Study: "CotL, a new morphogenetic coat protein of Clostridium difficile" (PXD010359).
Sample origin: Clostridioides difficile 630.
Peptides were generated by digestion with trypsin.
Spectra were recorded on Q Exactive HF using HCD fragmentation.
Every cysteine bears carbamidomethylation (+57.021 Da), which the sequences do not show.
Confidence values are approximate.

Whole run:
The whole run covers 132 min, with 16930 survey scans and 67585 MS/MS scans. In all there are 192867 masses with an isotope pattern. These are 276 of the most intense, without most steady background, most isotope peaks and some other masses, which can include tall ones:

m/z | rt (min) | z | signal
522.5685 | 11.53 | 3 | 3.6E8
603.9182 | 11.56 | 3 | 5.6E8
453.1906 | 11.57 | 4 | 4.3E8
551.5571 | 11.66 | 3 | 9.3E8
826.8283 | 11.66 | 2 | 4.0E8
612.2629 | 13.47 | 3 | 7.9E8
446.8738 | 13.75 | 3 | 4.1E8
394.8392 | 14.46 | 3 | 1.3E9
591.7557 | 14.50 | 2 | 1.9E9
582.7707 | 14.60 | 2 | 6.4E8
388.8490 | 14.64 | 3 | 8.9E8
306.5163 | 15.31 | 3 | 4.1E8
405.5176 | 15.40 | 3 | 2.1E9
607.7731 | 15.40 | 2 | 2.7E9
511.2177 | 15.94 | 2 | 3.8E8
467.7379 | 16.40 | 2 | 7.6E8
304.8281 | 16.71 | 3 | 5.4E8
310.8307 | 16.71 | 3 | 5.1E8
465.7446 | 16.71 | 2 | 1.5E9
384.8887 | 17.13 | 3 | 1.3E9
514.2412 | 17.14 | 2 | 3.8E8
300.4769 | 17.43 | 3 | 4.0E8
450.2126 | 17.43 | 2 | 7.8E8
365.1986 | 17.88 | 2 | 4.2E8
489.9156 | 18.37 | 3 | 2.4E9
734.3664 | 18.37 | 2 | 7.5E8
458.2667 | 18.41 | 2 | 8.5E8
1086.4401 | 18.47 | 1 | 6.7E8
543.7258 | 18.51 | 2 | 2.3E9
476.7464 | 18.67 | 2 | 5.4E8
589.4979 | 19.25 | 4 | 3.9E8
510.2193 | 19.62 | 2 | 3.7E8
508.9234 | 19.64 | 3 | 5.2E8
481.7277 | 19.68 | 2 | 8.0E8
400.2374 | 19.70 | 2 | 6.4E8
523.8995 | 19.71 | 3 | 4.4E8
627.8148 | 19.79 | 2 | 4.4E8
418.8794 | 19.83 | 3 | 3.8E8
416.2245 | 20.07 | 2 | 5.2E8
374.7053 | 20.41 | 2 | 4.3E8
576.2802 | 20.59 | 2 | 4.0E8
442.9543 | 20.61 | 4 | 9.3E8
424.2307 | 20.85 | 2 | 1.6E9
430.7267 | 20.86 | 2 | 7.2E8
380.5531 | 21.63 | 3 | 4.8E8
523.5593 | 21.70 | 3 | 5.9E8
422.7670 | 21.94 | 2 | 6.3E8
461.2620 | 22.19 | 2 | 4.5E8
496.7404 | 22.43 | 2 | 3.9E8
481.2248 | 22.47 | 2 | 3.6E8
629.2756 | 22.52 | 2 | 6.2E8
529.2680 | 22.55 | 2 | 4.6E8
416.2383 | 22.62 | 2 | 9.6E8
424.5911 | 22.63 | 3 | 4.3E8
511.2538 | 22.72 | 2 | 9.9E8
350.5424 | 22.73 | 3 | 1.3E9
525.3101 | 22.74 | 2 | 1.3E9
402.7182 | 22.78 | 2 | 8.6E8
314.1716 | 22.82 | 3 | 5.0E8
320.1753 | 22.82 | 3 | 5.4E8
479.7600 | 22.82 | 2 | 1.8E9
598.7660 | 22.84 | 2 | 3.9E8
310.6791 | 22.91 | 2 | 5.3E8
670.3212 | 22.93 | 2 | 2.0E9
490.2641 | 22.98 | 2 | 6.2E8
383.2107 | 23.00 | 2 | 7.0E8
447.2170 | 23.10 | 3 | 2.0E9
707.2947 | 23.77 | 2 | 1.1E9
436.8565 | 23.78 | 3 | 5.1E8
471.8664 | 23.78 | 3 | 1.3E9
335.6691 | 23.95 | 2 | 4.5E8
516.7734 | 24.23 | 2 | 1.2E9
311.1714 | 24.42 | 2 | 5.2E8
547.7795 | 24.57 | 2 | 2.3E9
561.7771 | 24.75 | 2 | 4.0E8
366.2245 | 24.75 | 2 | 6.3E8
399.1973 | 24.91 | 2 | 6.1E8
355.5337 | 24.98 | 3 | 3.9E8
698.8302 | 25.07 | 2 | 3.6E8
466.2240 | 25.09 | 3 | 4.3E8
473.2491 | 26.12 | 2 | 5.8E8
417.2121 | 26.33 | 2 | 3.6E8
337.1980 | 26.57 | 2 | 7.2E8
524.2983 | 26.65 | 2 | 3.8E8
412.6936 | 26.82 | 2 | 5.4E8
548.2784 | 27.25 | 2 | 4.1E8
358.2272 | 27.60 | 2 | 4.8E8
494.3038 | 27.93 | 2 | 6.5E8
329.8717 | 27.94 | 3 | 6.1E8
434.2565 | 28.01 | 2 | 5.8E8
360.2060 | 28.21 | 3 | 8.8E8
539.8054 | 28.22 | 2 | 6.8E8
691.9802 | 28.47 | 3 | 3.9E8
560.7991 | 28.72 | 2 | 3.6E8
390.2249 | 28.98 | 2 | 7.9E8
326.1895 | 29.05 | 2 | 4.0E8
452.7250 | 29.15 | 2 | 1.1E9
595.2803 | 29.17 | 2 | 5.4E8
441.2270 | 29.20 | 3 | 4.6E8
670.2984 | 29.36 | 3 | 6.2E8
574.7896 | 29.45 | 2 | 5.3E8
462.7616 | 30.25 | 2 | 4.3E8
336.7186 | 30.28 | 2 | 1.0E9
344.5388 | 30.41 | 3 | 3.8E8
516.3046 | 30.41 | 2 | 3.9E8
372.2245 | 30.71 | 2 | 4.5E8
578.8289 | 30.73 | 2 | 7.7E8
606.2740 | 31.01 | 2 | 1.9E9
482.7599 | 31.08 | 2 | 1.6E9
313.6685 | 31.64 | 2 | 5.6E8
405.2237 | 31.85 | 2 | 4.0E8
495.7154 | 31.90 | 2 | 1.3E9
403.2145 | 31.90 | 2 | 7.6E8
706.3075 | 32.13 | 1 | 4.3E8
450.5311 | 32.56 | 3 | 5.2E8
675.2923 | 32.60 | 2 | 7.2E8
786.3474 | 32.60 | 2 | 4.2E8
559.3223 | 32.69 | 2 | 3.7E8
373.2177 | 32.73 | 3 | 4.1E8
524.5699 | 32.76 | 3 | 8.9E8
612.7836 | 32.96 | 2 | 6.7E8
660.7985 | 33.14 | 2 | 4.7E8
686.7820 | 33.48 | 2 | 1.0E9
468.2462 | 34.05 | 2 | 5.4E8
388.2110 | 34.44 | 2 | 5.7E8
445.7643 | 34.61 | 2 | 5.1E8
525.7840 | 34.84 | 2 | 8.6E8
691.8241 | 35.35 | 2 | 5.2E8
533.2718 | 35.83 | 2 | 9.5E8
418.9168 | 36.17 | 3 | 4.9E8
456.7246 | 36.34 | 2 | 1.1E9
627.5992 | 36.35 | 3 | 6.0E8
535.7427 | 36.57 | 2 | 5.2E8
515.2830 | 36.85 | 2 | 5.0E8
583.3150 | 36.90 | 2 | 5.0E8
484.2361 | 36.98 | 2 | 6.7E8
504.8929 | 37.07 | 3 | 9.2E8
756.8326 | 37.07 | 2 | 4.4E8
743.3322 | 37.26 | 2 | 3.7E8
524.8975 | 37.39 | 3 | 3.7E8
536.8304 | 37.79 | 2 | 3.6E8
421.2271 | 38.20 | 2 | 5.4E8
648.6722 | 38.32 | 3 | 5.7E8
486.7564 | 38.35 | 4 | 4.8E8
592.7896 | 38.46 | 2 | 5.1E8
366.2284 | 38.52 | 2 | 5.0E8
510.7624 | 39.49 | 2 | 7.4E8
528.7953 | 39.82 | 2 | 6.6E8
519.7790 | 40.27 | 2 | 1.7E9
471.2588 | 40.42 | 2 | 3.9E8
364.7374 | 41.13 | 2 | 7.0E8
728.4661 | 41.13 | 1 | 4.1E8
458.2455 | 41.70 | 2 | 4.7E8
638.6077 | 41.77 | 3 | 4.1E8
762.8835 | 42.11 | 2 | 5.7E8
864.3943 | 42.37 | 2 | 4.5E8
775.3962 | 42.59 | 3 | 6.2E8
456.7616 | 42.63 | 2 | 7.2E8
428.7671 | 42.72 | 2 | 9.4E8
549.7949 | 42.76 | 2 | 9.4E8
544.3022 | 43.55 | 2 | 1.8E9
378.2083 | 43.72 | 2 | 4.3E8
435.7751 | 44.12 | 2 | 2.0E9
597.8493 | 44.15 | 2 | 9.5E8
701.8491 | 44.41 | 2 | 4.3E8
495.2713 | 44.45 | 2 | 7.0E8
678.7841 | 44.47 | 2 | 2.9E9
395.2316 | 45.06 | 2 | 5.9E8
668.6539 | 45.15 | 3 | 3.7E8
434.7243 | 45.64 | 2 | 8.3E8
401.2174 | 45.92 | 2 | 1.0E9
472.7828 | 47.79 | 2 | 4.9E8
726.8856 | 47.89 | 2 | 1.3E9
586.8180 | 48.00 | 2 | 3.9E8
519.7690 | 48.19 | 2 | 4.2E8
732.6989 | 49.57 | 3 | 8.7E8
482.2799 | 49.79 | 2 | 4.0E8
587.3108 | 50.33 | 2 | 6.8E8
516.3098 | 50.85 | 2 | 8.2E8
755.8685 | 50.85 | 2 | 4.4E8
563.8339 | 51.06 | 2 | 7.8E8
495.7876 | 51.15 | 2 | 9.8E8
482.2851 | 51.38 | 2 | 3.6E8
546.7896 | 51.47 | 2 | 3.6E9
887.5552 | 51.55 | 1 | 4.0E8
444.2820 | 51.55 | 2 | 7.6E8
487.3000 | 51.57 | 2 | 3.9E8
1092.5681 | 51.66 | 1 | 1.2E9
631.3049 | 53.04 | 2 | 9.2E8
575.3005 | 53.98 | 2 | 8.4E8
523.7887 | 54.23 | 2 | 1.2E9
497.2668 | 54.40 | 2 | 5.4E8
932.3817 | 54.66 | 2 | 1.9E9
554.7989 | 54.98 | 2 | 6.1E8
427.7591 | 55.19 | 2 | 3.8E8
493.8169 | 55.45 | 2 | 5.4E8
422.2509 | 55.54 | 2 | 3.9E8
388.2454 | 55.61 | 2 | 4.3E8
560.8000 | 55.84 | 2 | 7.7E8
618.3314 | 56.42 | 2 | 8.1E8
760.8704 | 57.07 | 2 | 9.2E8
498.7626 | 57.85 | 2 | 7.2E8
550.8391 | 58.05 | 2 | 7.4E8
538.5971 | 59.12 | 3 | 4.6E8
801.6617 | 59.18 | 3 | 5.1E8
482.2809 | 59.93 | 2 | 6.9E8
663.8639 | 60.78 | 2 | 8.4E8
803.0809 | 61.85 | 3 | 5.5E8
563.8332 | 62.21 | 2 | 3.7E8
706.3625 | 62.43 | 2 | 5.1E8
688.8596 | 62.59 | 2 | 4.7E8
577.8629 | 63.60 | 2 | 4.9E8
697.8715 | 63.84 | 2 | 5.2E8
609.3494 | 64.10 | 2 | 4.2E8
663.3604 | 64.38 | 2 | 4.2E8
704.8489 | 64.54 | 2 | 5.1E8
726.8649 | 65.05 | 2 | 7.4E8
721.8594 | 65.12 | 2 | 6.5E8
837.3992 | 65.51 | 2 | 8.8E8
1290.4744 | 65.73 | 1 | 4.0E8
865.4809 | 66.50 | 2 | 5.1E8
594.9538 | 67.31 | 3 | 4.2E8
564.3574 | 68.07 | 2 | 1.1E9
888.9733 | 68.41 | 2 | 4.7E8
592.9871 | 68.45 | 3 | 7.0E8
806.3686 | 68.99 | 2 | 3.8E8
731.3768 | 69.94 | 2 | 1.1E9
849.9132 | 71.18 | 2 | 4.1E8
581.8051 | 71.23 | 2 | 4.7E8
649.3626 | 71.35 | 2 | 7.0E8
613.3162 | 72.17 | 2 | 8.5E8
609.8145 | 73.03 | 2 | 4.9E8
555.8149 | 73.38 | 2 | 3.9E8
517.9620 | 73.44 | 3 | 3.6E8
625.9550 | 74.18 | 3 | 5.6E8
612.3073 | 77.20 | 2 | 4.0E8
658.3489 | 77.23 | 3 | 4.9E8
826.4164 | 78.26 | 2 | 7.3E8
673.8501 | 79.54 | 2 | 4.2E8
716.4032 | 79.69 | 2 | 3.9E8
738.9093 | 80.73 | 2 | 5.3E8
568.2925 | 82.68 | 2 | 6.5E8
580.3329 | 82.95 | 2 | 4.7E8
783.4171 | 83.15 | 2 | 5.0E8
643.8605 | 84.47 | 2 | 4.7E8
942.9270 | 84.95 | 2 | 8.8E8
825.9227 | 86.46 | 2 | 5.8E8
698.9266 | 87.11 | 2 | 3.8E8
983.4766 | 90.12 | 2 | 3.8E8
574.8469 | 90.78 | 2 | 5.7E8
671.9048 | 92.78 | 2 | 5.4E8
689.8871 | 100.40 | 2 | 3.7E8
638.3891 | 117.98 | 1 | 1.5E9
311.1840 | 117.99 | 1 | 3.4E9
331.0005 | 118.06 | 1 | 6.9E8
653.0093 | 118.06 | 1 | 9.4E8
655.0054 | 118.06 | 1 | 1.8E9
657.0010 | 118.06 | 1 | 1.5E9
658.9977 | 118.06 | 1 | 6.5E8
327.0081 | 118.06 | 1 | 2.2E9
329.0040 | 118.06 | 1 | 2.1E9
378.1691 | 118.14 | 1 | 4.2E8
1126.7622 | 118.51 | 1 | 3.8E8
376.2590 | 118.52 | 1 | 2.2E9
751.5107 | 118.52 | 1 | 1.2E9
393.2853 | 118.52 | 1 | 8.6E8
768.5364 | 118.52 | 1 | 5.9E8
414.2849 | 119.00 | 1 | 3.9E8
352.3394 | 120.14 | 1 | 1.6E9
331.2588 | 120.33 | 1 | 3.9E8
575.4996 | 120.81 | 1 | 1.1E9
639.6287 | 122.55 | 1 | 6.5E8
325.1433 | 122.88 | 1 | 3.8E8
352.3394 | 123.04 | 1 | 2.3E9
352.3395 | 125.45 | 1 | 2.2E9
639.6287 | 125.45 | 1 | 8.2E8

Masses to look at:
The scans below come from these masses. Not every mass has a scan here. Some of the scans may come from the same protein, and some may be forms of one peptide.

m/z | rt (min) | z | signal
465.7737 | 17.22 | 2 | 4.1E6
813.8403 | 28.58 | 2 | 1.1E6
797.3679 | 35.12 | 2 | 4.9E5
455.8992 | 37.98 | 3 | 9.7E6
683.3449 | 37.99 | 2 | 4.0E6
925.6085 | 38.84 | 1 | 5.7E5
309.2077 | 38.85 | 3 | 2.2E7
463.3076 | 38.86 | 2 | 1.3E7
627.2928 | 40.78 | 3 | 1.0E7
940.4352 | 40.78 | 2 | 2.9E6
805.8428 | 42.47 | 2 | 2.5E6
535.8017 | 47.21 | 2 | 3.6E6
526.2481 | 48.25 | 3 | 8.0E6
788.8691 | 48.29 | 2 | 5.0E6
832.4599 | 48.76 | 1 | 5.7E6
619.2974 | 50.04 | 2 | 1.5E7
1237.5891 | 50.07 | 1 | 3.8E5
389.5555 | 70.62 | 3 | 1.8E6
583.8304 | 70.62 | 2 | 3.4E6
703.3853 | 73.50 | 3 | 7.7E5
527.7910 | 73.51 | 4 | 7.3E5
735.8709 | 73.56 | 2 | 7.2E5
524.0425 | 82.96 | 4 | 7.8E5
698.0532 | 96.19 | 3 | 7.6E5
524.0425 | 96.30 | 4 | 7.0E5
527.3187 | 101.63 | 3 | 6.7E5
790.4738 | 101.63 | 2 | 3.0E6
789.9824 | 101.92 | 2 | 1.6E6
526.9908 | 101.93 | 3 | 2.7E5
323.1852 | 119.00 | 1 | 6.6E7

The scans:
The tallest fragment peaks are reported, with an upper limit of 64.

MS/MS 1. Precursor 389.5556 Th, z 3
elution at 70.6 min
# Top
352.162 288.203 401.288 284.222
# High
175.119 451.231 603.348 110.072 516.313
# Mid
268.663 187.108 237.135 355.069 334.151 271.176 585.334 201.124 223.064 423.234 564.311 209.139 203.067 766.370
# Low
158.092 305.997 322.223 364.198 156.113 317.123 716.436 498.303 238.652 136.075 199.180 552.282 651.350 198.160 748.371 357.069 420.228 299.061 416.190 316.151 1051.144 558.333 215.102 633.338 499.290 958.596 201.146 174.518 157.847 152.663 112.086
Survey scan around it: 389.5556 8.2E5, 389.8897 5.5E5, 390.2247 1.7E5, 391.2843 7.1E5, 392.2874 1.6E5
Interpreted peaks: 175.119 y1 +R; 288.203 y2 +L; 401.288 y3 +L; 201.146 y3 2+; 516.313 y4 +D; 603.348 y5 +S; 716.436 y6 +I; 215.102 b2 +DV; 352.162 b3 +H; 451.231 b4 +V; 564.311 b5 +I; 651.350 b6 +S; 766.370 b7 +D; 158.092 y1-NH3; 271.176 y2-NH3; 498.303 y4-H2O; 499.290 y4-NH3; 585.334 y5-H2O; 334.151 b3-H2O; 633.338 b6-H2O; 748.371 b7-H2O; 187.108 a2; 423.234 a4; 201.124 internal-IS; 203.067 internal-SD; 209.139 internal-VH-CO; 237.135 internal-VH; 316.151 internal-ISD; 110.072 imm(H); 112.086 imm(R-NH3)
Candidates:
#1 DVHVISDLLR: 0.99
Protein: UDP-N-acetylglucosamine 1-carboxyvinyltransferase (murA, Q18CL1)

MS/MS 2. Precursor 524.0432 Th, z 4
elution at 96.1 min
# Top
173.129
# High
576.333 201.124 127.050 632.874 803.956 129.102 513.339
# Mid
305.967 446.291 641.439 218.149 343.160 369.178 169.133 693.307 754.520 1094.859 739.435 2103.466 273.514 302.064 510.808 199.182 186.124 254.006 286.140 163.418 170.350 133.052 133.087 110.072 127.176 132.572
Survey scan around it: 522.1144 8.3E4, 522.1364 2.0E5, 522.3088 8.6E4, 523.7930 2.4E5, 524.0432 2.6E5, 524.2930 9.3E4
Interpreted peaks: 218.149 y2 +AK; 513.339 y5 +PVV; 641.439 y6 +K; 754.520 y7 +L; 446.291 y8 2+ +H; 510.808 y9 2+ +E; 576.333 y10 2+ +M; 632.874 y11 2+ +L; 739.435 y13 2+ +NV; 803.956 y14 2+ +E; 286.140 b3 +GDI; 129.102 y1-H2O; 201.124 y2-NH3; 369.178 b4-H2O; 343.160 internal-VEN; 110.072 imm(H)
Candidates:
#1 GDITVENVLMEHLKPVVAK at M+1: 0.99
Protein: UDP-N-acetylglucosamine 1-carboxyvinyltransferase (murA, Q18CL1)

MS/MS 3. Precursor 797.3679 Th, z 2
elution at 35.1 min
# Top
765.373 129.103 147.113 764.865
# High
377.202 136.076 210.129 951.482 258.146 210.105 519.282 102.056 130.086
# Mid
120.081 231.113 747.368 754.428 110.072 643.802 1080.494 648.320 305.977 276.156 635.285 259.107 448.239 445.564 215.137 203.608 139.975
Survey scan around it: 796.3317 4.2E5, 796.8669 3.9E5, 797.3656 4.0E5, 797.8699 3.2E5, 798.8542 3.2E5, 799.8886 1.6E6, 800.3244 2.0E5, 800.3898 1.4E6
Interpreted peaks: 147.113 y1 +K; 276.156 y2 +E; 377.202 y3 +T; 448.239 y4 +A; 519.282 y5 +A; 648.320 y6 +E; 951.482 y9 +GFV; 129.103 y1-H2O; 130.086 y1-NH3; 258.146 y2-H2O; 215.137 a2; 764.865 parent-CH4SO 2+; 102.056 imm(E); 110.072 imm(H); 120.081 imm(F); 765.373 parent-CH4SO 2+ isotope
Candidates:
#1 IEM[Oxidation]DHGFVEAATEK at M+1: 0.99
Protein: UDP-N-acetylglucosamine 1-carboxyvinyltransferase (murA, Q18CL1)

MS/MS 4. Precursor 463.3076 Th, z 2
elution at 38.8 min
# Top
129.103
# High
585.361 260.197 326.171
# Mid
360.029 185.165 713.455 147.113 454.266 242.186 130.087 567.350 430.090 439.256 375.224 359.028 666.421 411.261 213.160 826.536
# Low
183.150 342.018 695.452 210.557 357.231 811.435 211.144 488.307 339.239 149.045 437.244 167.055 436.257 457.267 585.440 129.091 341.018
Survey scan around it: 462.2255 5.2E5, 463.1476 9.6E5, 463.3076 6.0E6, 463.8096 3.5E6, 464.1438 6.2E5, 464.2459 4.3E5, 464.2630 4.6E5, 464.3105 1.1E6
Interpreted peaks: 147.113 y1 +K; 260.197 y2 +I; 375.224 y3 +D; 488.307 y4 +I; 585.361 y5 +P; 713.455 y6 +K; 357.231 y6 2+; 826.536 y7 +L; 213.160 b2 +VL; 666.421 b6; 129.103 y1-H2O; 130.087 y1-NH3; 242.186 y2-H2O; 567.350 y5-H2O; 695.452 y6-H2O; 211.144 b4-NH3 2+; 185.165 a2; 326.171 internal-PID; 339.239 internal-LKP; 439.256 internal-PIDI; 454.266 internal-KPID
Candidates:
#1 VLKPIDIK: 0.99
Protein: UDP-N-acetylglucosamine 1-carboxyvinyltransferase (murA, Q18CL1)

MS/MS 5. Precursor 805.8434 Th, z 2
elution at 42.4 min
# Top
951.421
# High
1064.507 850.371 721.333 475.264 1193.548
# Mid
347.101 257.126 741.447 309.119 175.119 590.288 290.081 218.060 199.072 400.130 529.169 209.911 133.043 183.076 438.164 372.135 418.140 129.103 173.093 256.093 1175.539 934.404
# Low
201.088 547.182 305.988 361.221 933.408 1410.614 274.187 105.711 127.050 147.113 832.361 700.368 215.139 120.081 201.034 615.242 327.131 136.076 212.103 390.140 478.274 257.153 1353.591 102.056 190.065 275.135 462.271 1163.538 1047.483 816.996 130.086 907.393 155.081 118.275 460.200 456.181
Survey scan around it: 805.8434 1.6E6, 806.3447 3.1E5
Interpreted peaks: 175.119 y1 +R; 274.187 y2 +V; 361.221 y3 +S; 475.264 y4 +N; 590.288 y5 +D; 721.333 y6 +M; 850.371 y7 +E; 951.421 y8 +T; 1064.507 y9 +I; 1193.548 y10 +E; 1353.591 y11 +C; 1410.614 y12 +G; 201.088 b2 +EA; 418.140 b4 +GC; 547.182 b5 +E; 832.361 y7-H2O; 933.408 y8-H2O; 934.404 y8-NH3; 1047.483 y9-NH3; 1175.539 y10-H2O; 183.076 b2-H2O; 400.130 b4-H2O; 529.169 b5-H2O; 102.056 a1; 173.093 a2; 190.065 internal-GC-CO; 215.139 internal-IT; 218.060 internal-GC; 290.081 internal-CE; 347.101 internal-GCE; 133.043 imm(C(cam))
Candidates:
#1 EAGCEITEMDNSVR: 0.99
Protein: UDP-N-acetylglucosamine 1-carboxyvinyltransferase (murA, Q18CL1)

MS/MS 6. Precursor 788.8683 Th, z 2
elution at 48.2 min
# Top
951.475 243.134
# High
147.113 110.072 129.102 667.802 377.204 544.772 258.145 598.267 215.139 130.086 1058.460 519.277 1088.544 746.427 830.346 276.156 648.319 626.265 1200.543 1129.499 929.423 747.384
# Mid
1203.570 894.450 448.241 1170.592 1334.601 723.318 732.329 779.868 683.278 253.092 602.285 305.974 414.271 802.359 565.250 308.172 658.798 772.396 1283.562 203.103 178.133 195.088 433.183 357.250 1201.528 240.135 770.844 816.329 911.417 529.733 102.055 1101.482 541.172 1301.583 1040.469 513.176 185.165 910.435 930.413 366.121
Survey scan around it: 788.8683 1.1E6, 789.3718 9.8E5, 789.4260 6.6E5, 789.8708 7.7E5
Interpreted peaks: 147.113 y1 +K; 276.156 y2 +E; 377.204 y3 +T; 448.241 y4 +A; 519.277 y5 +A; 648.319 y6 +E; 747.384 y7 +V; 894.450 y8 +F; 951.475 y9 +G; 1088.544 y10 +H; 544.772 y10 2+; 1203.570 y11 +D; 602.285 y11 2+; 1334.601 y12 +M; 667.802 y12 2+; 732.329 y13 2+ +E; 243.134 b2 +IE; 626.265 b5 +MDH; 683.278 b6 +G; 830.346 b7 +F; 929.423 b8 +V; 1058.460 b9 +E; 529.733 b9 2+; 1129.499 b10 +A; 565.250 b10 2+; 1200.543 b11 +A; 1301.583 b12 +T; 129.102 y1-H2O; 130.086 y1-NH3; 258.145 y2-H2O; 658.798 y12-H2O 2+; 723.318 y13-H2O 2+; 911.417 b8-H2O; 1040.469 b9-H2O; 1283.562 b12-H2O; 215.139 a2; 598.267 a5; 802.359 a7; 779.868 parent-H2O 2+; 195.088 internal-HG; 253.092 internal-DH; 513.176 internal-EMDH; 102.055 imm(E); 110.072 imm(H)
Candidates:
#1 IEMDHGFVEAATEK: 0.99
Protein: UDP-N-acetylglucosamine 1-carboxyvinyltransferase (murA, Q18CL1)

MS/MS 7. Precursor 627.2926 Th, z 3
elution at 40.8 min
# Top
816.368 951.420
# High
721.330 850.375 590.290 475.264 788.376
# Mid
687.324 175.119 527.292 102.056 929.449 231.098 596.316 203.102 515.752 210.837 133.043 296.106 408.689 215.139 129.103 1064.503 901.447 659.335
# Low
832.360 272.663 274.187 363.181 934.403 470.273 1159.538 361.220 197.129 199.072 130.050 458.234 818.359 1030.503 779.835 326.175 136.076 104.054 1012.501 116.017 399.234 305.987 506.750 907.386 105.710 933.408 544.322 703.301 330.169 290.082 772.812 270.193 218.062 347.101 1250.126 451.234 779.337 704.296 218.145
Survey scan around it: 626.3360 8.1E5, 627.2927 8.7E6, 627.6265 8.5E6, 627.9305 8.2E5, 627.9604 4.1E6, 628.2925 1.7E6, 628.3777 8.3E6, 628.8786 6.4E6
Relative to scan 5, this peptide measures about 269.18 Da heavier. The peaks in common include scan 5's y2, y3, y4, y5, y6, y7, y8 and y9. Shifted by that mass: scan 5's b2 to 470.273 (b4 here), b4 to 687.324 (b6 here), b5 to 816.368 (b7 here).
Interpreted peaks: 175.119 y1 +R; 274.187 y2 +V; 361.220 y3 +S; 475.264 y4 +N; 590.290 y5 +D; 721.330 y6 +M; 850.375 y7 +E; 951.420 y8 +T; 1064.503 y9 +I; 270.193 b2 +LR; 399.234 b3 +E; 470.273 b4 +A; 527.292 b5 +G; 687.324 b6 +C; 816.368 b7 +E; 408.689 b7 2+; 929.449 b8 +I; 1030.503 b9 +T; 515.752 b9 2+; 1159.538 b10 +E; 703.301 b12 2+ +MD; 458.234 y4-NH3; 704.296 y6-NH3; 832.360 y7-H2O; 933.408 y8-H2O; 934.403 y8-NH3; 506.750 b9-H2O 2+; 788.376 a7; 197.129 internal-IT-H2O; 203.102 internal-TE-CO; 215.139 internal-IT; 218.062 internal-GC; 231.098 internal-TE; 290.082 internal-CE; 347.101 internal-GCE; 102.056 imm(E); 104.054 imm(M); 133.043 imm(C(cam))
Candidates:
#1 LREAGCEITEMDNSVR: 0.99
Protein: UDP-N-acetylglucosamine 1-carboxyvinyltransferase (murA, Q18CL1)

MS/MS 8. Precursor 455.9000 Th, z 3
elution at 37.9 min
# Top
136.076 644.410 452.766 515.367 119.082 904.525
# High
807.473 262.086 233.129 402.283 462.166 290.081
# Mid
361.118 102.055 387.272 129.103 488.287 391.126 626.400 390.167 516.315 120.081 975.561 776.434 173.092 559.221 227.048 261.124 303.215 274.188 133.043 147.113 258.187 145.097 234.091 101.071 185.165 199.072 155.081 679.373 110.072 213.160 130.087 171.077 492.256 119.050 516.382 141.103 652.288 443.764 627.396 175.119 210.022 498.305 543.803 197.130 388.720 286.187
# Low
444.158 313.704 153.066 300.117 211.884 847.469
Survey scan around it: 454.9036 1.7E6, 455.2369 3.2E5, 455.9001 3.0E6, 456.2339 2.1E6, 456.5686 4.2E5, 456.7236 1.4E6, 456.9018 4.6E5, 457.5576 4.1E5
Interpreted peaks: 147.113 y1 +K; 303.215 y2 +R; 402.283 y3 +V; 515.367 y4 +L; 258.187 y4 2+; 644.410 y5 +E; 807.473 y6 +Y; 904.525 y7 +P; 452.766 y7 2+; 975.561 y8 +A; 488.287 y8 2+; 262.086 b2 +TC; 391.126 b3 +E; 462.166 b4 +A; 559.221 b5 +P; 129.103 y1-H2O; 130.087 y1-NH3; 286.187 y2-NH3; 626.400 y5-H2O; 313.704 y5-H2O 2+; 443.764 y7-H2O 2+; 543.803 y9-H2O 2+; 444.158 b4-H2O; 234.091 a2; 185.165 internal-LV-CO; 213.160 internal-LV; 233.129 internal-PY-CO; 261.124 internal-PY; 290.081 internal-CE; 361.118 internal-CEA; 390.167 internal-PYE; 498.305 internal-ELVR; 102.055 imm(E); 133.043 imm(C(cam)); 136.076 imm(Y)
Candidates:
#1 TCEAPYELVRK: 0.99
Protein: UDP-N-acetylglucosamine 1-carboxyvinyltransferase (murA, Q18CL1)

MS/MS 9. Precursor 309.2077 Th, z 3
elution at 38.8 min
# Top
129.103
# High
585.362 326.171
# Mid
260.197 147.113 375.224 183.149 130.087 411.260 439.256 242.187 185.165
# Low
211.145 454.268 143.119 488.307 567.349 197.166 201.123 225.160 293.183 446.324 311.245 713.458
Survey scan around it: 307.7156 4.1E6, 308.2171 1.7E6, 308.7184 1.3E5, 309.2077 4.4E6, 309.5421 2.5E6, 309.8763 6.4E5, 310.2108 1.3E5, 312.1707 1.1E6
The same neutral mass as scan 4, at another charge and at about the same time. The peaks in common include scan 4's y1, y2, y3, y4, y5 and y6.
Interpreted peaks: 147.113 y1 +K; 260.197 y2 +I; 375.224 y3 +D; 488.307 y4 +I; 585.362 y5 +P; 293.183 y5 2+; 713.458 y6 +K; 129.103 y1-H2O; 130.087 y1-NH3; 242.187 y2-H2O; 567.349 y5-H2O; 211.145 b4-NH3 2+; 185.165 a2; 326.171 internal-PID; 439.256 internal-PIDI; 454.268 internal-KPID
Candidates:
#1 VLKPIDIK: 0.99
Protein: UDP-N-acetylglucosamine 1-carboxyvinyltransferase (murA, Q18CL1)

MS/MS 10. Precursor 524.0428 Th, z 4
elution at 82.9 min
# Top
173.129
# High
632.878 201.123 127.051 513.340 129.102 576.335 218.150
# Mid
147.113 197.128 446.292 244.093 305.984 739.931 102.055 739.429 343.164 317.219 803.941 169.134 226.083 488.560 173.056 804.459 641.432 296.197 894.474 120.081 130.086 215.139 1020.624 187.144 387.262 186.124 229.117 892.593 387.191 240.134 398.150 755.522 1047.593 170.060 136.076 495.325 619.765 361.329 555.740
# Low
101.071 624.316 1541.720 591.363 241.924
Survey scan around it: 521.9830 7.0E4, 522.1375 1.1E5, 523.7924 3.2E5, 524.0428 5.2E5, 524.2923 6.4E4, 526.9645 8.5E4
Interpreted peaks: 147.113 y1 +K; 218.150 y2 +A; 317.219 y3 +V; 513.340 y5 +PV; 641.432 y6 +K; 446.292 y8 2+ +HL; 1020.624 y9 +E; 576.335 y10 2+ +M; 632.878 y11 2+ +L; 739.429 y13 2+ +NV; 173.056 b2 +GD; 387.191 b4 +IT; 129.102 y1-H2O; 130.086 y1-NH3; 201.123 y2-NH3; 296.197 internal-PVV; 343.164 internal-VEN; 398.150 internal-MEH; 102.055 imm(E); 739.931 y13 2+ isotope
Candidates:
#1 GDITVENVLMEHLKPVVAK at M+1: 0.99
Protein: UDP-N-acetylglucosamine 1-carboxyvinyltransferase (murA, Q18CL1)

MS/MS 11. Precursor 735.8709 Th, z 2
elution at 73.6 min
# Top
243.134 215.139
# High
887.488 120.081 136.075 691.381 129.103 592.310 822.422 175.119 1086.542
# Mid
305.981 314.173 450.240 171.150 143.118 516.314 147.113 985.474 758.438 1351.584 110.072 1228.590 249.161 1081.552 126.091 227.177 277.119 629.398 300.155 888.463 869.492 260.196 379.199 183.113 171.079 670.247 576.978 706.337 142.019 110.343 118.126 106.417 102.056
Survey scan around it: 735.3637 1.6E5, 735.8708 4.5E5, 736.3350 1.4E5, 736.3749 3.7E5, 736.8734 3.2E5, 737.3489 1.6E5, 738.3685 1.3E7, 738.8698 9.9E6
Interpreted peaks: 147.113 y1 +K; 379.199 y3 +MT; 450.240 y4 +A; 592.310 y6 +AA; 691.381 y7 +V; 822.422 y8 +M; 985.474 y9 +Y; 1086.542 y10 +T; 1228.590 y12 +AA; 243.134 b2 +IE; 314.173 b3 +A; 129.103 y1-H2O; 215.139 a2; 102.056 imm(E); 136.075 imm(Y)
Candidates:
#1 IEAATYMVAAAMTK: 0.99
Protein: UDP-N-acetylglucosamine 1-carboxyvinyltransferase (murA, Q18CL1)

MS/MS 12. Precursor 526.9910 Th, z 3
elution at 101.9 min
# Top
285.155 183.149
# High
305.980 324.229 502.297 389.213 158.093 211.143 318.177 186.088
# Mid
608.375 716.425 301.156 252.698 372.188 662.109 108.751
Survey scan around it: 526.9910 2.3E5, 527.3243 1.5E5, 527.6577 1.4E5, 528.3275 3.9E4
Interpreted peaks: 318.177 y3 +NGK; 389.213 y4 +A; 502.297 y5 +L; 716.425 y7 +TL; 186.088 b2 +NA; 285.155 b3 +V; 608.375 b6 +LPI; 372.188 y4-NH3; 158.093 a2; 183.149 internal-LP-CO; 211.143 internal-LP; 324.229 internal-LPI
Candidates:
#1 NAVLPIIAATLLANGK: 0.90
Protein: UDP-N-acetylglucosamine 1-carboxyvinyltransferase (murA, Q18CL1)

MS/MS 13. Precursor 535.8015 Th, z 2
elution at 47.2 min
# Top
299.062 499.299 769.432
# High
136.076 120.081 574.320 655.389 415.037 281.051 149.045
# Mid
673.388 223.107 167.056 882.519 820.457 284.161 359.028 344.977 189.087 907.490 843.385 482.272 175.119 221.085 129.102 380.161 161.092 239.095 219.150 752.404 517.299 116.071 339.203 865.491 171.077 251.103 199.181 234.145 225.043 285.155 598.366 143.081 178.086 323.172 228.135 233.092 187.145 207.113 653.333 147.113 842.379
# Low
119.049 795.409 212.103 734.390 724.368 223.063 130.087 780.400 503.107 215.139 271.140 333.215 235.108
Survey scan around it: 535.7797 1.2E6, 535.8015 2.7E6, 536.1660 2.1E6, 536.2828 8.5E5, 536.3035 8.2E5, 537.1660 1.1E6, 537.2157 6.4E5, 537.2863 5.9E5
Interpreted peaks: 175.119 y1 +R; 499.299 y4 +PNL; 598.366 y5 +V; 655.389 y6 +G; 769.432 y7 +N; 882.519 y8 +L; 189.087 b2 +ST; 482.272 y4-NH3; 752.404 y7-NH3; 865.491 y8-NH3; 171.077 b2-H2O; 284.161 b3-H2O; 161.092 a2; 271.140 internal-NGV; 285.155 internal-LNG
Candidates:
#1 STLNGVPNLR: 0.99
Protein: UDP-N-acetylglucosamine 1-carboxyvinyltransferase (murA, Q18CL1)

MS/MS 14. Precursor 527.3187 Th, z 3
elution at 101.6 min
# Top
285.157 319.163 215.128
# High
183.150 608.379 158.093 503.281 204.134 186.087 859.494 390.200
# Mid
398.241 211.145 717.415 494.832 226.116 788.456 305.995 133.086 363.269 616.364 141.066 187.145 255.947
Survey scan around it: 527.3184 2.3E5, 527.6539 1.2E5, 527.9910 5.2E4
Compared with scan 12, this peptide measures about 0.98 Da heavier. Shared peaks include that scan's b2, b3 and b6. Moved by the same mass: that scan's y3 to 319.163, y4 to 390.200, y5 to 503.281, y7 to 717.415.
Interpreted peaks: 204.134 y2 +GK; 319.163 y3 +N[Deamidated]; 390.200 y4 +A; 503.281 y5 +L; 616.364 y6 +L; 717.415 y7 +T; 788.456 y8 +A; 859.494 y9 +A; 186.087 b2 +NA; 285.157 b3 +V; 398.241 b4 +L; 608.379 b6 +PI; 158.093 a2; 183.150 internal-LP-CO; 211.145 internal-LP
Candidates:
#1 NAVLPIIAATLLAN[Deamidated]GK: 0.99
Protein: UDP-N-acetylglucosamine 1-carboxyvinyltransferase (murA, Q18CL1)

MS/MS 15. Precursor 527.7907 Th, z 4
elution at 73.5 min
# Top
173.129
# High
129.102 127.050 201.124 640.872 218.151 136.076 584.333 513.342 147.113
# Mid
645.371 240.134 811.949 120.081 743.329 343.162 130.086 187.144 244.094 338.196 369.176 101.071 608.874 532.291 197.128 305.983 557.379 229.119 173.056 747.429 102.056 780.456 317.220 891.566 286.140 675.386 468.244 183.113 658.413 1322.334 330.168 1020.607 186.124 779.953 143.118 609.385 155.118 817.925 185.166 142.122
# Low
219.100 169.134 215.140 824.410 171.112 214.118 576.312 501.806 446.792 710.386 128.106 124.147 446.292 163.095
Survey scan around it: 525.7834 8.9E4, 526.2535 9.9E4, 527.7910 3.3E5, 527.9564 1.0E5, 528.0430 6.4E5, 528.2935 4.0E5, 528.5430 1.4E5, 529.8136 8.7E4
Interpreted peaks: 147.113 y1 +K; 218.151 y2 +A; 317.220 y3 +V; 513.342 y5 +PV; 891.566 y8 +HLK; 446.292 y8 2+; 1020.607 y9 +E; 584.333 y10 2+ +M[Oxidation]; 640.872 y11 2+ +L; 747.429 y13 2+ +NV; 811.949 y14 2+ +E; 173.056 b2 +GD; 286.140 b3 +I; 129.102 y1-H2O; 130.086 y1-NH3; 201.124 y2-NH3; 501.806 y9-H2O 2+; 608.874 y11-CH4SO 2+; 779.953 y14-CH4SO 2+; 369.176 b4-H2O; 468.244 b5-H2O; 330.168 internal-DIT; 343.162 internal-VEN; 102.056 imm(E); 446.792 y8 2+ isotope; 780.456 y14-CH4SO 2+ isotope
Candidates:
#1 GDITVENVLM[Oxidation]EHLKPVVAK: 0.99
Protein: UDP-N-acetylglucosamine 1-carboxyvinyltransferase (murA, Q18CL1)

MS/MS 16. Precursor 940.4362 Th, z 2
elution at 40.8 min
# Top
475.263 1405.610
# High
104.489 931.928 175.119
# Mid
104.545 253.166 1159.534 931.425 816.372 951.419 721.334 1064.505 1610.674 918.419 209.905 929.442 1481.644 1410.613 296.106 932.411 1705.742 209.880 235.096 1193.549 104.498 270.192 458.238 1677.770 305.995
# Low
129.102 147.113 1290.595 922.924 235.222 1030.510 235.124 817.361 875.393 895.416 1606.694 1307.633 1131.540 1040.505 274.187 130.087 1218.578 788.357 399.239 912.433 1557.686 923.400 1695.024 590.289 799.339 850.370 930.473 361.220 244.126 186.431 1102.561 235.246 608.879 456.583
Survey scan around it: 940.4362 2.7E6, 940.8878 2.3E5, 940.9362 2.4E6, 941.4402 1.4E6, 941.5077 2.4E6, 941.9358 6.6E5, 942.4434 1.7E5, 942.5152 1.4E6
Same neutral mass as scan 7, at another charge and at about the same time. The peaks in common include scan 7's y2, y3, y4, y5, y6, y7, y8 and y9.
Interpreted peaks: 175.119 y1 +R; 274.187 y2 +V; 361.220 y3 +S; 475.263 y4 +N; 590.289 y5 +D; 721.334 y6 +M; 850.370 y7 +E; 951.419 y8 +T; 1064.505 y9 +I; 1193.549 y10 +E; 1410.613 y12 +GC; 1481.644 y13 +A; 1610.674 y14 +E; 270.192 b2 +LR; 399.239 b3 +E; 816.372 b7; 929.442 b8 +I; 1030.510 b9 +T; 1159.534 b10 +E; 1290.595 b11 +M; 1405.610 b12 +D; 1606.694 b14 +NS; 1705.742 b15 +V; 458.238 y4-NH3; 875.393 y15-NH3 2+; 253.166 b2-NH3; 799.339 b7-NH3; 912.433 b8-NH3; 1131.540 a10; 1677.770 a15; 931.425 parent-H2O 2+; 931.928 parent-NH3 2+
Candidates:
#1 LREAGCEITEMDNSVR: 0.99
Protein: UDP-N-acetylglucosamine 1-carboxyvinyltransferase (murA, Q18CL1)

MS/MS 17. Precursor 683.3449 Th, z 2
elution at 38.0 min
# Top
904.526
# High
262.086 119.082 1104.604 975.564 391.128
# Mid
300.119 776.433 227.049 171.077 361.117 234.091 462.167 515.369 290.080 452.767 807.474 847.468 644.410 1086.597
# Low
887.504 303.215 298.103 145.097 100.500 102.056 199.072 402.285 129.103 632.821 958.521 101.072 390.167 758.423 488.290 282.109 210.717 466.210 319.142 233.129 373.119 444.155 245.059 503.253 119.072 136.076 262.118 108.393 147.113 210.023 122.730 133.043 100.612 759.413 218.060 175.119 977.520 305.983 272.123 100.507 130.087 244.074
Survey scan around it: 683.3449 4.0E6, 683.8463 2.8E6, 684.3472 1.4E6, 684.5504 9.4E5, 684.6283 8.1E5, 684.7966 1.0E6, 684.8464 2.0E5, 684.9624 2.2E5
The same neutral mass as scan 8, in a different charge state and at about the same time. Shared peaks include that scan's y3, y4, y5, y6, y7, y7 2+, y8 and y8 2+.
Interpreted peaks: 147.113 y1 +K; 303.215 y2 +R; 402.285 y3 +V; 515.369 y4 +L; 644.410 y5 +E; 807.474 y6 +Y; 904.526 y7 +P; 452.767 y7 2+; 975.564 y8 +A; 488.290 y8 2+; 1104.604 y9 +E; 632.821 y10 2+ +C; 262.086 b2 +TC; 391.128 b3 +E; 462.167 b4 +A; 129.103 y1-H2O; 130.087 y1-NH3; 887.504 y7-NH3; 1086.597 y9-H2O; 244.074 b2-H2O; 373.119 b3-H2O; 444.155 b4-H2O; 234.091 a2; 290.080 internal-CE; 361.117 internal-CEA; 390.167 internal-PYE; 503.253 internal-PYEL; 758.423 internal-PYELVR; 102.056 imm(E); 133.043 imm(C(cam)); 136.076 imm(Y)
Candidates:
#1 TCEAPYELVRK: 0.99
Protein: UDP-N-acetylglucosamine 1-carboxyvinyltransferase (murA, Q18CL1)

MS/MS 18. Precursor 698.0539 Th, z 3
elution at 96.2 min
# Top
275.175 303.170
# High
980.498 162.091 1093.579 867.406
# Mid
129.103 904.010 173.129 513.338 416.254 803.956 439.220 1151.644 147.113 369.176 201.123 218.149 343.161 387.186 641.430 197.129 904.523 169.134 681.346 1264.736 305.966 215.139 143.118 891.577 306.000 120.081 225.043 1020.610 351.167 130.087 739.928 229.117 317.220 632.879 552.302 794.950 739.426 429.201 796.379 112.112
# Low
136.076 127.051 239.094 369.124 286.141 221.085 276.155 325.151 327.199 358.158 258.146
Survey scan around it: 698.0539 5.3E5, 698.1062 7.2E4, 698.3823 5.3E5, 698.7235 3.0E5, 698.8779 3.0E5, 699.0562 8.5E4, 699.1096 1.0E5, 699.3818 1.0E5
Against scan 15, the neutral mass is about 15.99 Da lighter. Recurring here: that scan's b3, y1, y2, y3, y5, y8 and y9. Shifted by that mass, divided by the ion's charge: that scan's y11 2+ to 632.879, y13 2+ to 739.426, y14 2+ to 803.956.
Interpreted peaks: 147.113 y1 +K; 218.149 y2 +A; 317.220 y3 +V; 513.338 y5 +PV; 641.430 y6 +K; 891.577 y8 +HL; 1020.610 y9 +E; 1151.644 y10 +M; 1264.736 y11 +L; 632.879 y11 2+; 739.426 y13 2+ +NV; 803.956 y14 2+ +E; 904.010 y16 2+ +TV; 286.141 b3 +GDI; 387.186 b4 +T; 129.103 y1-H2O; 130.087 y1-NH3; 201.123 y2-NH3; 794.950 y14-H2O 2+; 369.176 b4-H2O; 258.146 a3; 325.151 internal-VEN-H2O; 327.199 internal-NVL; 343.161 internal-VEN; 739.928 y13 2+ isotope
Candidates:
#1 GDITVENVLMEHLKPVVAK: 0.99
Protein: UDP-N-acetylglucosamine 1-carboxyvinyltransferase (murA, Q18CL1)

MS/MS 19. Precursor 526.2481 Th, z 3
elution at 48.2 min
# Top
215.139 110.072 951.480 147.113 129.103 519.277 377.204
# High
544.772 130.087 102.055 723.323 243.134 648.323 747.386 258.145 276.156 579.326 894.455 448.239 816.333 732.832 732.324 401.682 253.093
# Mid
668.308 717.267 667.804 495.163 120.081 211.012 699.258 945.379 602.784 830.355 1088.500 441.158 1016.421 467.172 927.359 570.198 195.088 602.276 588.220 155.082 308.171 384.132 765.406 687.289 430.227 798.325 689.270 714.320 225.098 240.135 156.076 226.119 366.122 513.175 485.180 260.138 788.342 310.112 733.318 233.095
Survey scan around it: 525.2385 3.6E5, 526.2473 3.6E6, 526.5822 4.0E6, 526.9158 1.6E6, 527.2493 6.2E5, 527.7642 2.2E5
Same neutral mass as scan 6, at another charge and at about the same time. The peaks in common include scan 6's y6, y7, y8, y9, y10 2+, y11 2+, y12 2+ and y13 2+.
Interpreted peaks: 147.113 y1 +K; 276.156 y2 +E; 377.204 y3 +T; 448.239 y4 +A; 519.277 y5 +A; 260.138 y5 2+; 648.323 y6 +E; 747.386 y7 +V; 894.455 y8 +F; 951.480 y9 +G; 544.772 y10 2+ +H; 602.276 y11 2+ +D; 667.804 y12 2+ +M; 732.324 y13 2+ +E; 243.134 b2 +IE; 830.355 b7; 129.103 y1-H2O; 130.087 y1-NH3; 258.145 y2-H2O; 430.227 y4-H2O; 723.323 y13-H2O 2+; 215.139 a2; 195.088 internal-HG; 225.098 internal-DH-CO; 253.093 internal-DH; 310.112 internal-DHG; 384.132 internal-MDH; 441.158 internal-MDHG; 513.175 internal-EMDH; 102.055 imm(E); 110.072 imm(H); 120.081 imm(F); 668.308 y12 2+ isotope; 732.832 y13 2+ isotope
Candidates:
#1 IEMDHGFVEAATEK: 0.99
Protein: UDP-N-acetylglucosamine 1-carboxyvinyltransferase (murA, Q18CL1)

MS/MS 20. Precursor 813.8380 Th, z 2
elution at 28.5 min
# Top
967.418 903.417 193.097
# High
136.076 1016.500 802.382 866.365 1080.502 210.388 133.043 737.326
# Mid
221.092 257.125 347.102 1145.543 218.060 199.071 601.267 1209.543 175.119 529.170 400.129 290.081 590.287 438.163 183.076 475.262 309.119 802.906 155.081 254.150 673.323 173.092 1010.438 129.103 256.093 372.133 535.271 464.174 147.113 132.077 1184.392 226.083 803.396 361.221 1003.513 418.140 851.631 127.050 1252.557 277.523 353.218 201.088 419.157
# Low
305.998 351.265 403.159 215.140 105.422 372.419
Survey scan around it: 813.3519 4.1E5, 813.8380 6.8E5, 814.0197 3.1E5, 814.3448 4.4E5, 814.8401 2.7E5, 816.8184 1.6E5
Relative to scan 5, this peptide measures about 15.99 Da heavier. Shared peaks include that scan's b2, b4, y1, y3, y4 and y5. Moved by the same mass: that scan's y6 to 737.326, y7 to 866.365, y8 to 967.418, y9 to 1080.502, y10 to 1209.543.
Interpreted peaks: 175.119 y1 +R; 361.221 y3 +SV; 475.262 y4 +N; 590.287 y5 +D; 737.326 y6 +M[Oxidation]; 866.365 y7 +E; 967.418 y8 +T; 1080.502 y9 +I; 1209.543 y10 +E; 201.088 b2 +EA; 418.140 b4 +GC; 673.323 y6-CH4SO; 903.417 y8-CH4SO; 1016.500 y9-CH4SO; 1145.543 y10-CH4SO; 183.076 b2-H2O; 400.129 b4-H2O; 529.170 b5-H2O; 173.092 a2; 347.102 internal-GCE; 133.043 imm(C(cam))
Candidates:
#1 EAGCEITEM[Oxidation]DNSVR: 0.99
Protein: UDP-N-acetylglucosamine 1-carboxyvinyltransferase (murA, Q18CL1)

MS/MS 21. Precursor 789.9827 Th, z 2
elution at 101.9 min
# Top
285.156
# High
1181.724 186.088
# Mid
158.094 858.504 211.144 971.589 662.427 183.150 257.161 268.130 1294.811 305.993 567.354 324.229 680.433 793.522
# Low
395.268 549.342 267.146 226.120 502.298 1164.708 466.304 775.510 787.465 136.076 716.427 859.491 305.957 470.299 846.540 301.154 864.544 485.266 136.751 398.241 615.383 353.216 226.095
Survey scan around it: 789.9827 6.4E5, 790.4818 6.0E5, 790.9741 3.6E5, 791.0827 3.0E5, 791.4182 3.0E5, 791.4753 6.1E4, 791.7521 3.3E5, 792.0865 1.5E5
Same neutral mass as scan 12, at another charge and at about the same time. Recurring here: that scan's b2, b3, y5 and y7.
Interpreted peaks: 502.298 y5; 615.383 y6 +L; 716.427 y7 +T; 787.465 y8 +A; 858.504 y9 +A; 971.589 y10 +I; 1181.724 y12 +PI; 1294.811 y13 +L; 186.088 b2 +NA; 285.156 b3 +V; 398.241 b4 +L; 301.154 y3-NH3; 1164.708 y12-NH3; 267.146 b3-H2O; 268.130 b3-NH3; 158.094 a2; 257.161 a3; 183.150 internal-LP-CO; 211.144 internal-LP; 324.229 internal-LPI; 395.268 internal-PIIA; 466.304 internal-PIIAA; 567.354 internal-PIIAAT
Candidates:
#1 NAVLPIIAATLLANGK: 0.99
Protein: UDP-N-acetylglucosamine 1-carboxyvinyltransferase (murA, Q18CL1)

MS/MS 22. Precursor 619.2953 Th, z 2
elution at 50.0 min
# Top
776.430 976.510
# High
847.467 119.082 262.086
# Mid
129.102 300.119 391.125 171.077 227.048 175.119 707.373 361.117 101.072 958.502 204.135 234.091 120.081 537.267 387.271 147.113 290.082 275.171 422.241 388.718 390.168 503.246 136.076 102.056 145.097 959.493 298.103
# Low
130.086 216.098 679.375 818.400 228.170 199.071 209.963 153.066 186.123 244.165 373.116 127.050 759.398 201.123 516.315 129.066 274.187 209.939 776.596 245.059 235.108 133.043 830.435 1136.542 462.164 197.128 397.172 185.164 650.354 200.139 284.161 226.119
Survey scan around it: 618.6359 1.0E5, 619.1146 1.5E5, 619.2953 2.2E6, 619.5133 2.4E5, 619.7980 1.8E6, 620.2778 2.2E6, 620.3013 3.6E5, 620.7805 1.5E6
Relative to scan 17, the neutral mass is about 128.10 Da lighter. Shared peaks include that scan's b2, b3 and b4. Shifted by that mass: scan 17's y2 to 175.119 (y1 here), y3 to 274.187 (y2 here), y4 to 387.271 (y3 here), y5 to 516.315 (y4 here), y6 to 679.375 (y5 here).
Interpreted peaks: 175.119 y1 +R; 274.187 y2 +V; 387.271 y3 +L; 516.315 y4 +E; 679.375 y5 +Y; 776.430 y6 +P; 388.718 y6 2+; 847.467 y7 +A; 976.510 y8 +E; 1136.542 y9 +C; 262.086 b2 +TC; 391.125 b3 +E; 462.164 b4 +A; 759.398 y6-NH3; 830.435 y7-NH3; 958.502 y8-H2O; 373.116 b3-H2O; 234.091 a2; 290.082 internal-CE; 361.117 internal-CEA; 390.168 internal-PYE; 102.056 imm(E); 133.043 imm(C(cam)); 136.076 imm(Y)
Candidates:
#1 TCEAPYELVR: 0.99
Protein: UDP-N-acetylglucosamine 1-carboxyvinyltransferase (murA, Q18CL1)

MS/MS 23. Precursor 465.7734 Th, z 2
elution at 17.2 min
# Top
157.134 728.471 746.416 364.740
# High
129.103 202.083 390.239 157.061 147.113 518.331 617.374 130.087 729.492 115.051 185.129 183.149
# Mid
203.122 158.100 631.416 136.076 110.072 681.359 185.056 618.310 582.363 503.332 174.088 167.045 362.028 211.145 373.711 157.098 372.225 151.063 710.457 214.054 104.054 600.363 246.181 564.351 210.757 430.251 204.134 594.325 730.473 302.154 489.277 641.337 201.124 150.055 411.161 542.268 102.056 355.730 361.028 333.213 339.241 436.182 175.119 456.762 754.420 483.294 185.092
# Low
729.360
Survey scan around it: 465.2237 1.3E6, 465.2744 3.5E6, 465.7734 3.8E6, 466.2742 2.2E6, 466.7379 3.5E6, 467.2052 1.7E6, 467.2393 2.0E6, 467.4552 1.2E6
Interpreted peaks: 147.113 y1 +K; 246.181 y2 +V; 333.213 y3 +S; 390.239 y4 +G; 518.331 y5 +K; 631.416 y6 +L; 728.471 y7 +P; 364.740 y7 2+; 202.083 b2 +SN; 129.103 y1-H2O; 130.087 y1-NH3; 372.225 y4-H2O; 710.457 y7-H2O; 355.730 y7-H2O 2+; 185.056 b2-NH3; 174.088 a2; 456.762 parent-NH3 2+; 339.241 internal-PLK; 483.294 internal-PLKGS; 582.363 internal-PLKGSV
Candidates:
#1 SNPLKGSVK at M+1: 0.99
Protein: UDP-N-acetylglucosamine 1-carboxyvinyltransferase (murA, Q18CL1)

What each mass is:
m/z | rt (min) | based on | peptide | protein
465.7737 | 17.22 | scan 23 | SNPLKGSVK at M+1 | murA
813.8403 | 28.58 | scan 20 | EAGCEITEM[Oxidation]DNSVR | murA
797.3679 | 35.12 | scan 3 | IEM[Oxidation]DHGFVEAATEK at M+1 | murA
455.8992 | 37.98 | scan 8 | TCEAPYELVRK | murA
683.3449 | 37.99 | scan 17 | TCEAPYELVRK | murA
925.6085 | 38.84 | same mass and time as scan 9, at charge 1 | VLKPIDIK | murA
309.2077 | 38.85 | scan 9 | VLKPIDIK | murA
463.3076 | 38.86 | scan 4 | VLKPIDIK | murA
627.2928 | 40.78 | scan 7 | LREAGCEITEMDNSVR | murA
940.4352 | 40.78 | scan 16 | LREAGCEITEMDNSVR | murA
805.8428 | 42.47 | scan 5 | EAGCEITEMDNSVR | murA
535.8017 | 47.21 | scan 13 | STLNGVPNLR | murA
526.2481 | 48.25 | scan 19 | IEMDHGFVEAATEK | murA
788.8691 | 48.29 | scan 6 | IEMDHGFVEAATEK | murA
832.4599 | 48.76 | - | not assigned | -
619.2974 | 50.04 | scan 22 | TCEAPYELVR | murA
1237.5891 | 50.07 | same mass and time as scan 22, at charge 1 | TCEAPYELVR | murA
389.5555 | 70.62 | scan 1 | DVHVISDLLR | murA
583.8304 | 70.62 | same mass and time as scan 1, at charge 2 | DVHVISDLLR | murA
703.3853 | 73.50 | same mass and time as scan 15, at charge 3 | GDITVENVLM[Oxidation]EHLKPVVAK | murA
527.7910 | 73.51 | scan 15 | GDITVENVLM[Oxidation]EHLKPVVAK | murA
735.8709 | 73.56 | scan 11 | IEAATYMVAAAMTK | murA
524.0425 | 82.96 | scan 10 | GDITVENVLMEHLKPVVAK at M+1 | murA
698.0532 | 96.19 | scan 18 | GDITVENVLMEHLKPVVAK | murA
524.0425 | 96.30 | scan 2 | GDITVENVLMEHLKPVVAK at M+1 | murA
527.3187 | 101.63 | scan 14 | NAVLPIIAATLLAN[Deamidated]GK | murA
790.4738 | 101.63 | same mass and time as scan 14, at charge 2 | NAVLPIIAATLLAN[Deamidated]GK | murA
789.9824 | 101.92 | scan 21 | NAVLPIIAATLLANGK | murA
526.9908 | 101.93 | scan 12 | NAVLPIIAATLLANGK | murA
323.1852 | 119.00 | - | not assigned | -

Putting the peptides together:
- Scans 1, 2, 3, 4, 5, 6, 7, 8, 9, 10, 11, 12, 13, 14, 15, 16, 17, 18, 19, 20, 21, 22 and 23: 12 peptides of UDP-N-acetylglucosamine 1-carboxyvinyltransferase (murA, Q18CL1). These scans cover residues 15-23, 29-64, 86-96, 143-156, 239-287 and 293-300 of its 423 residues.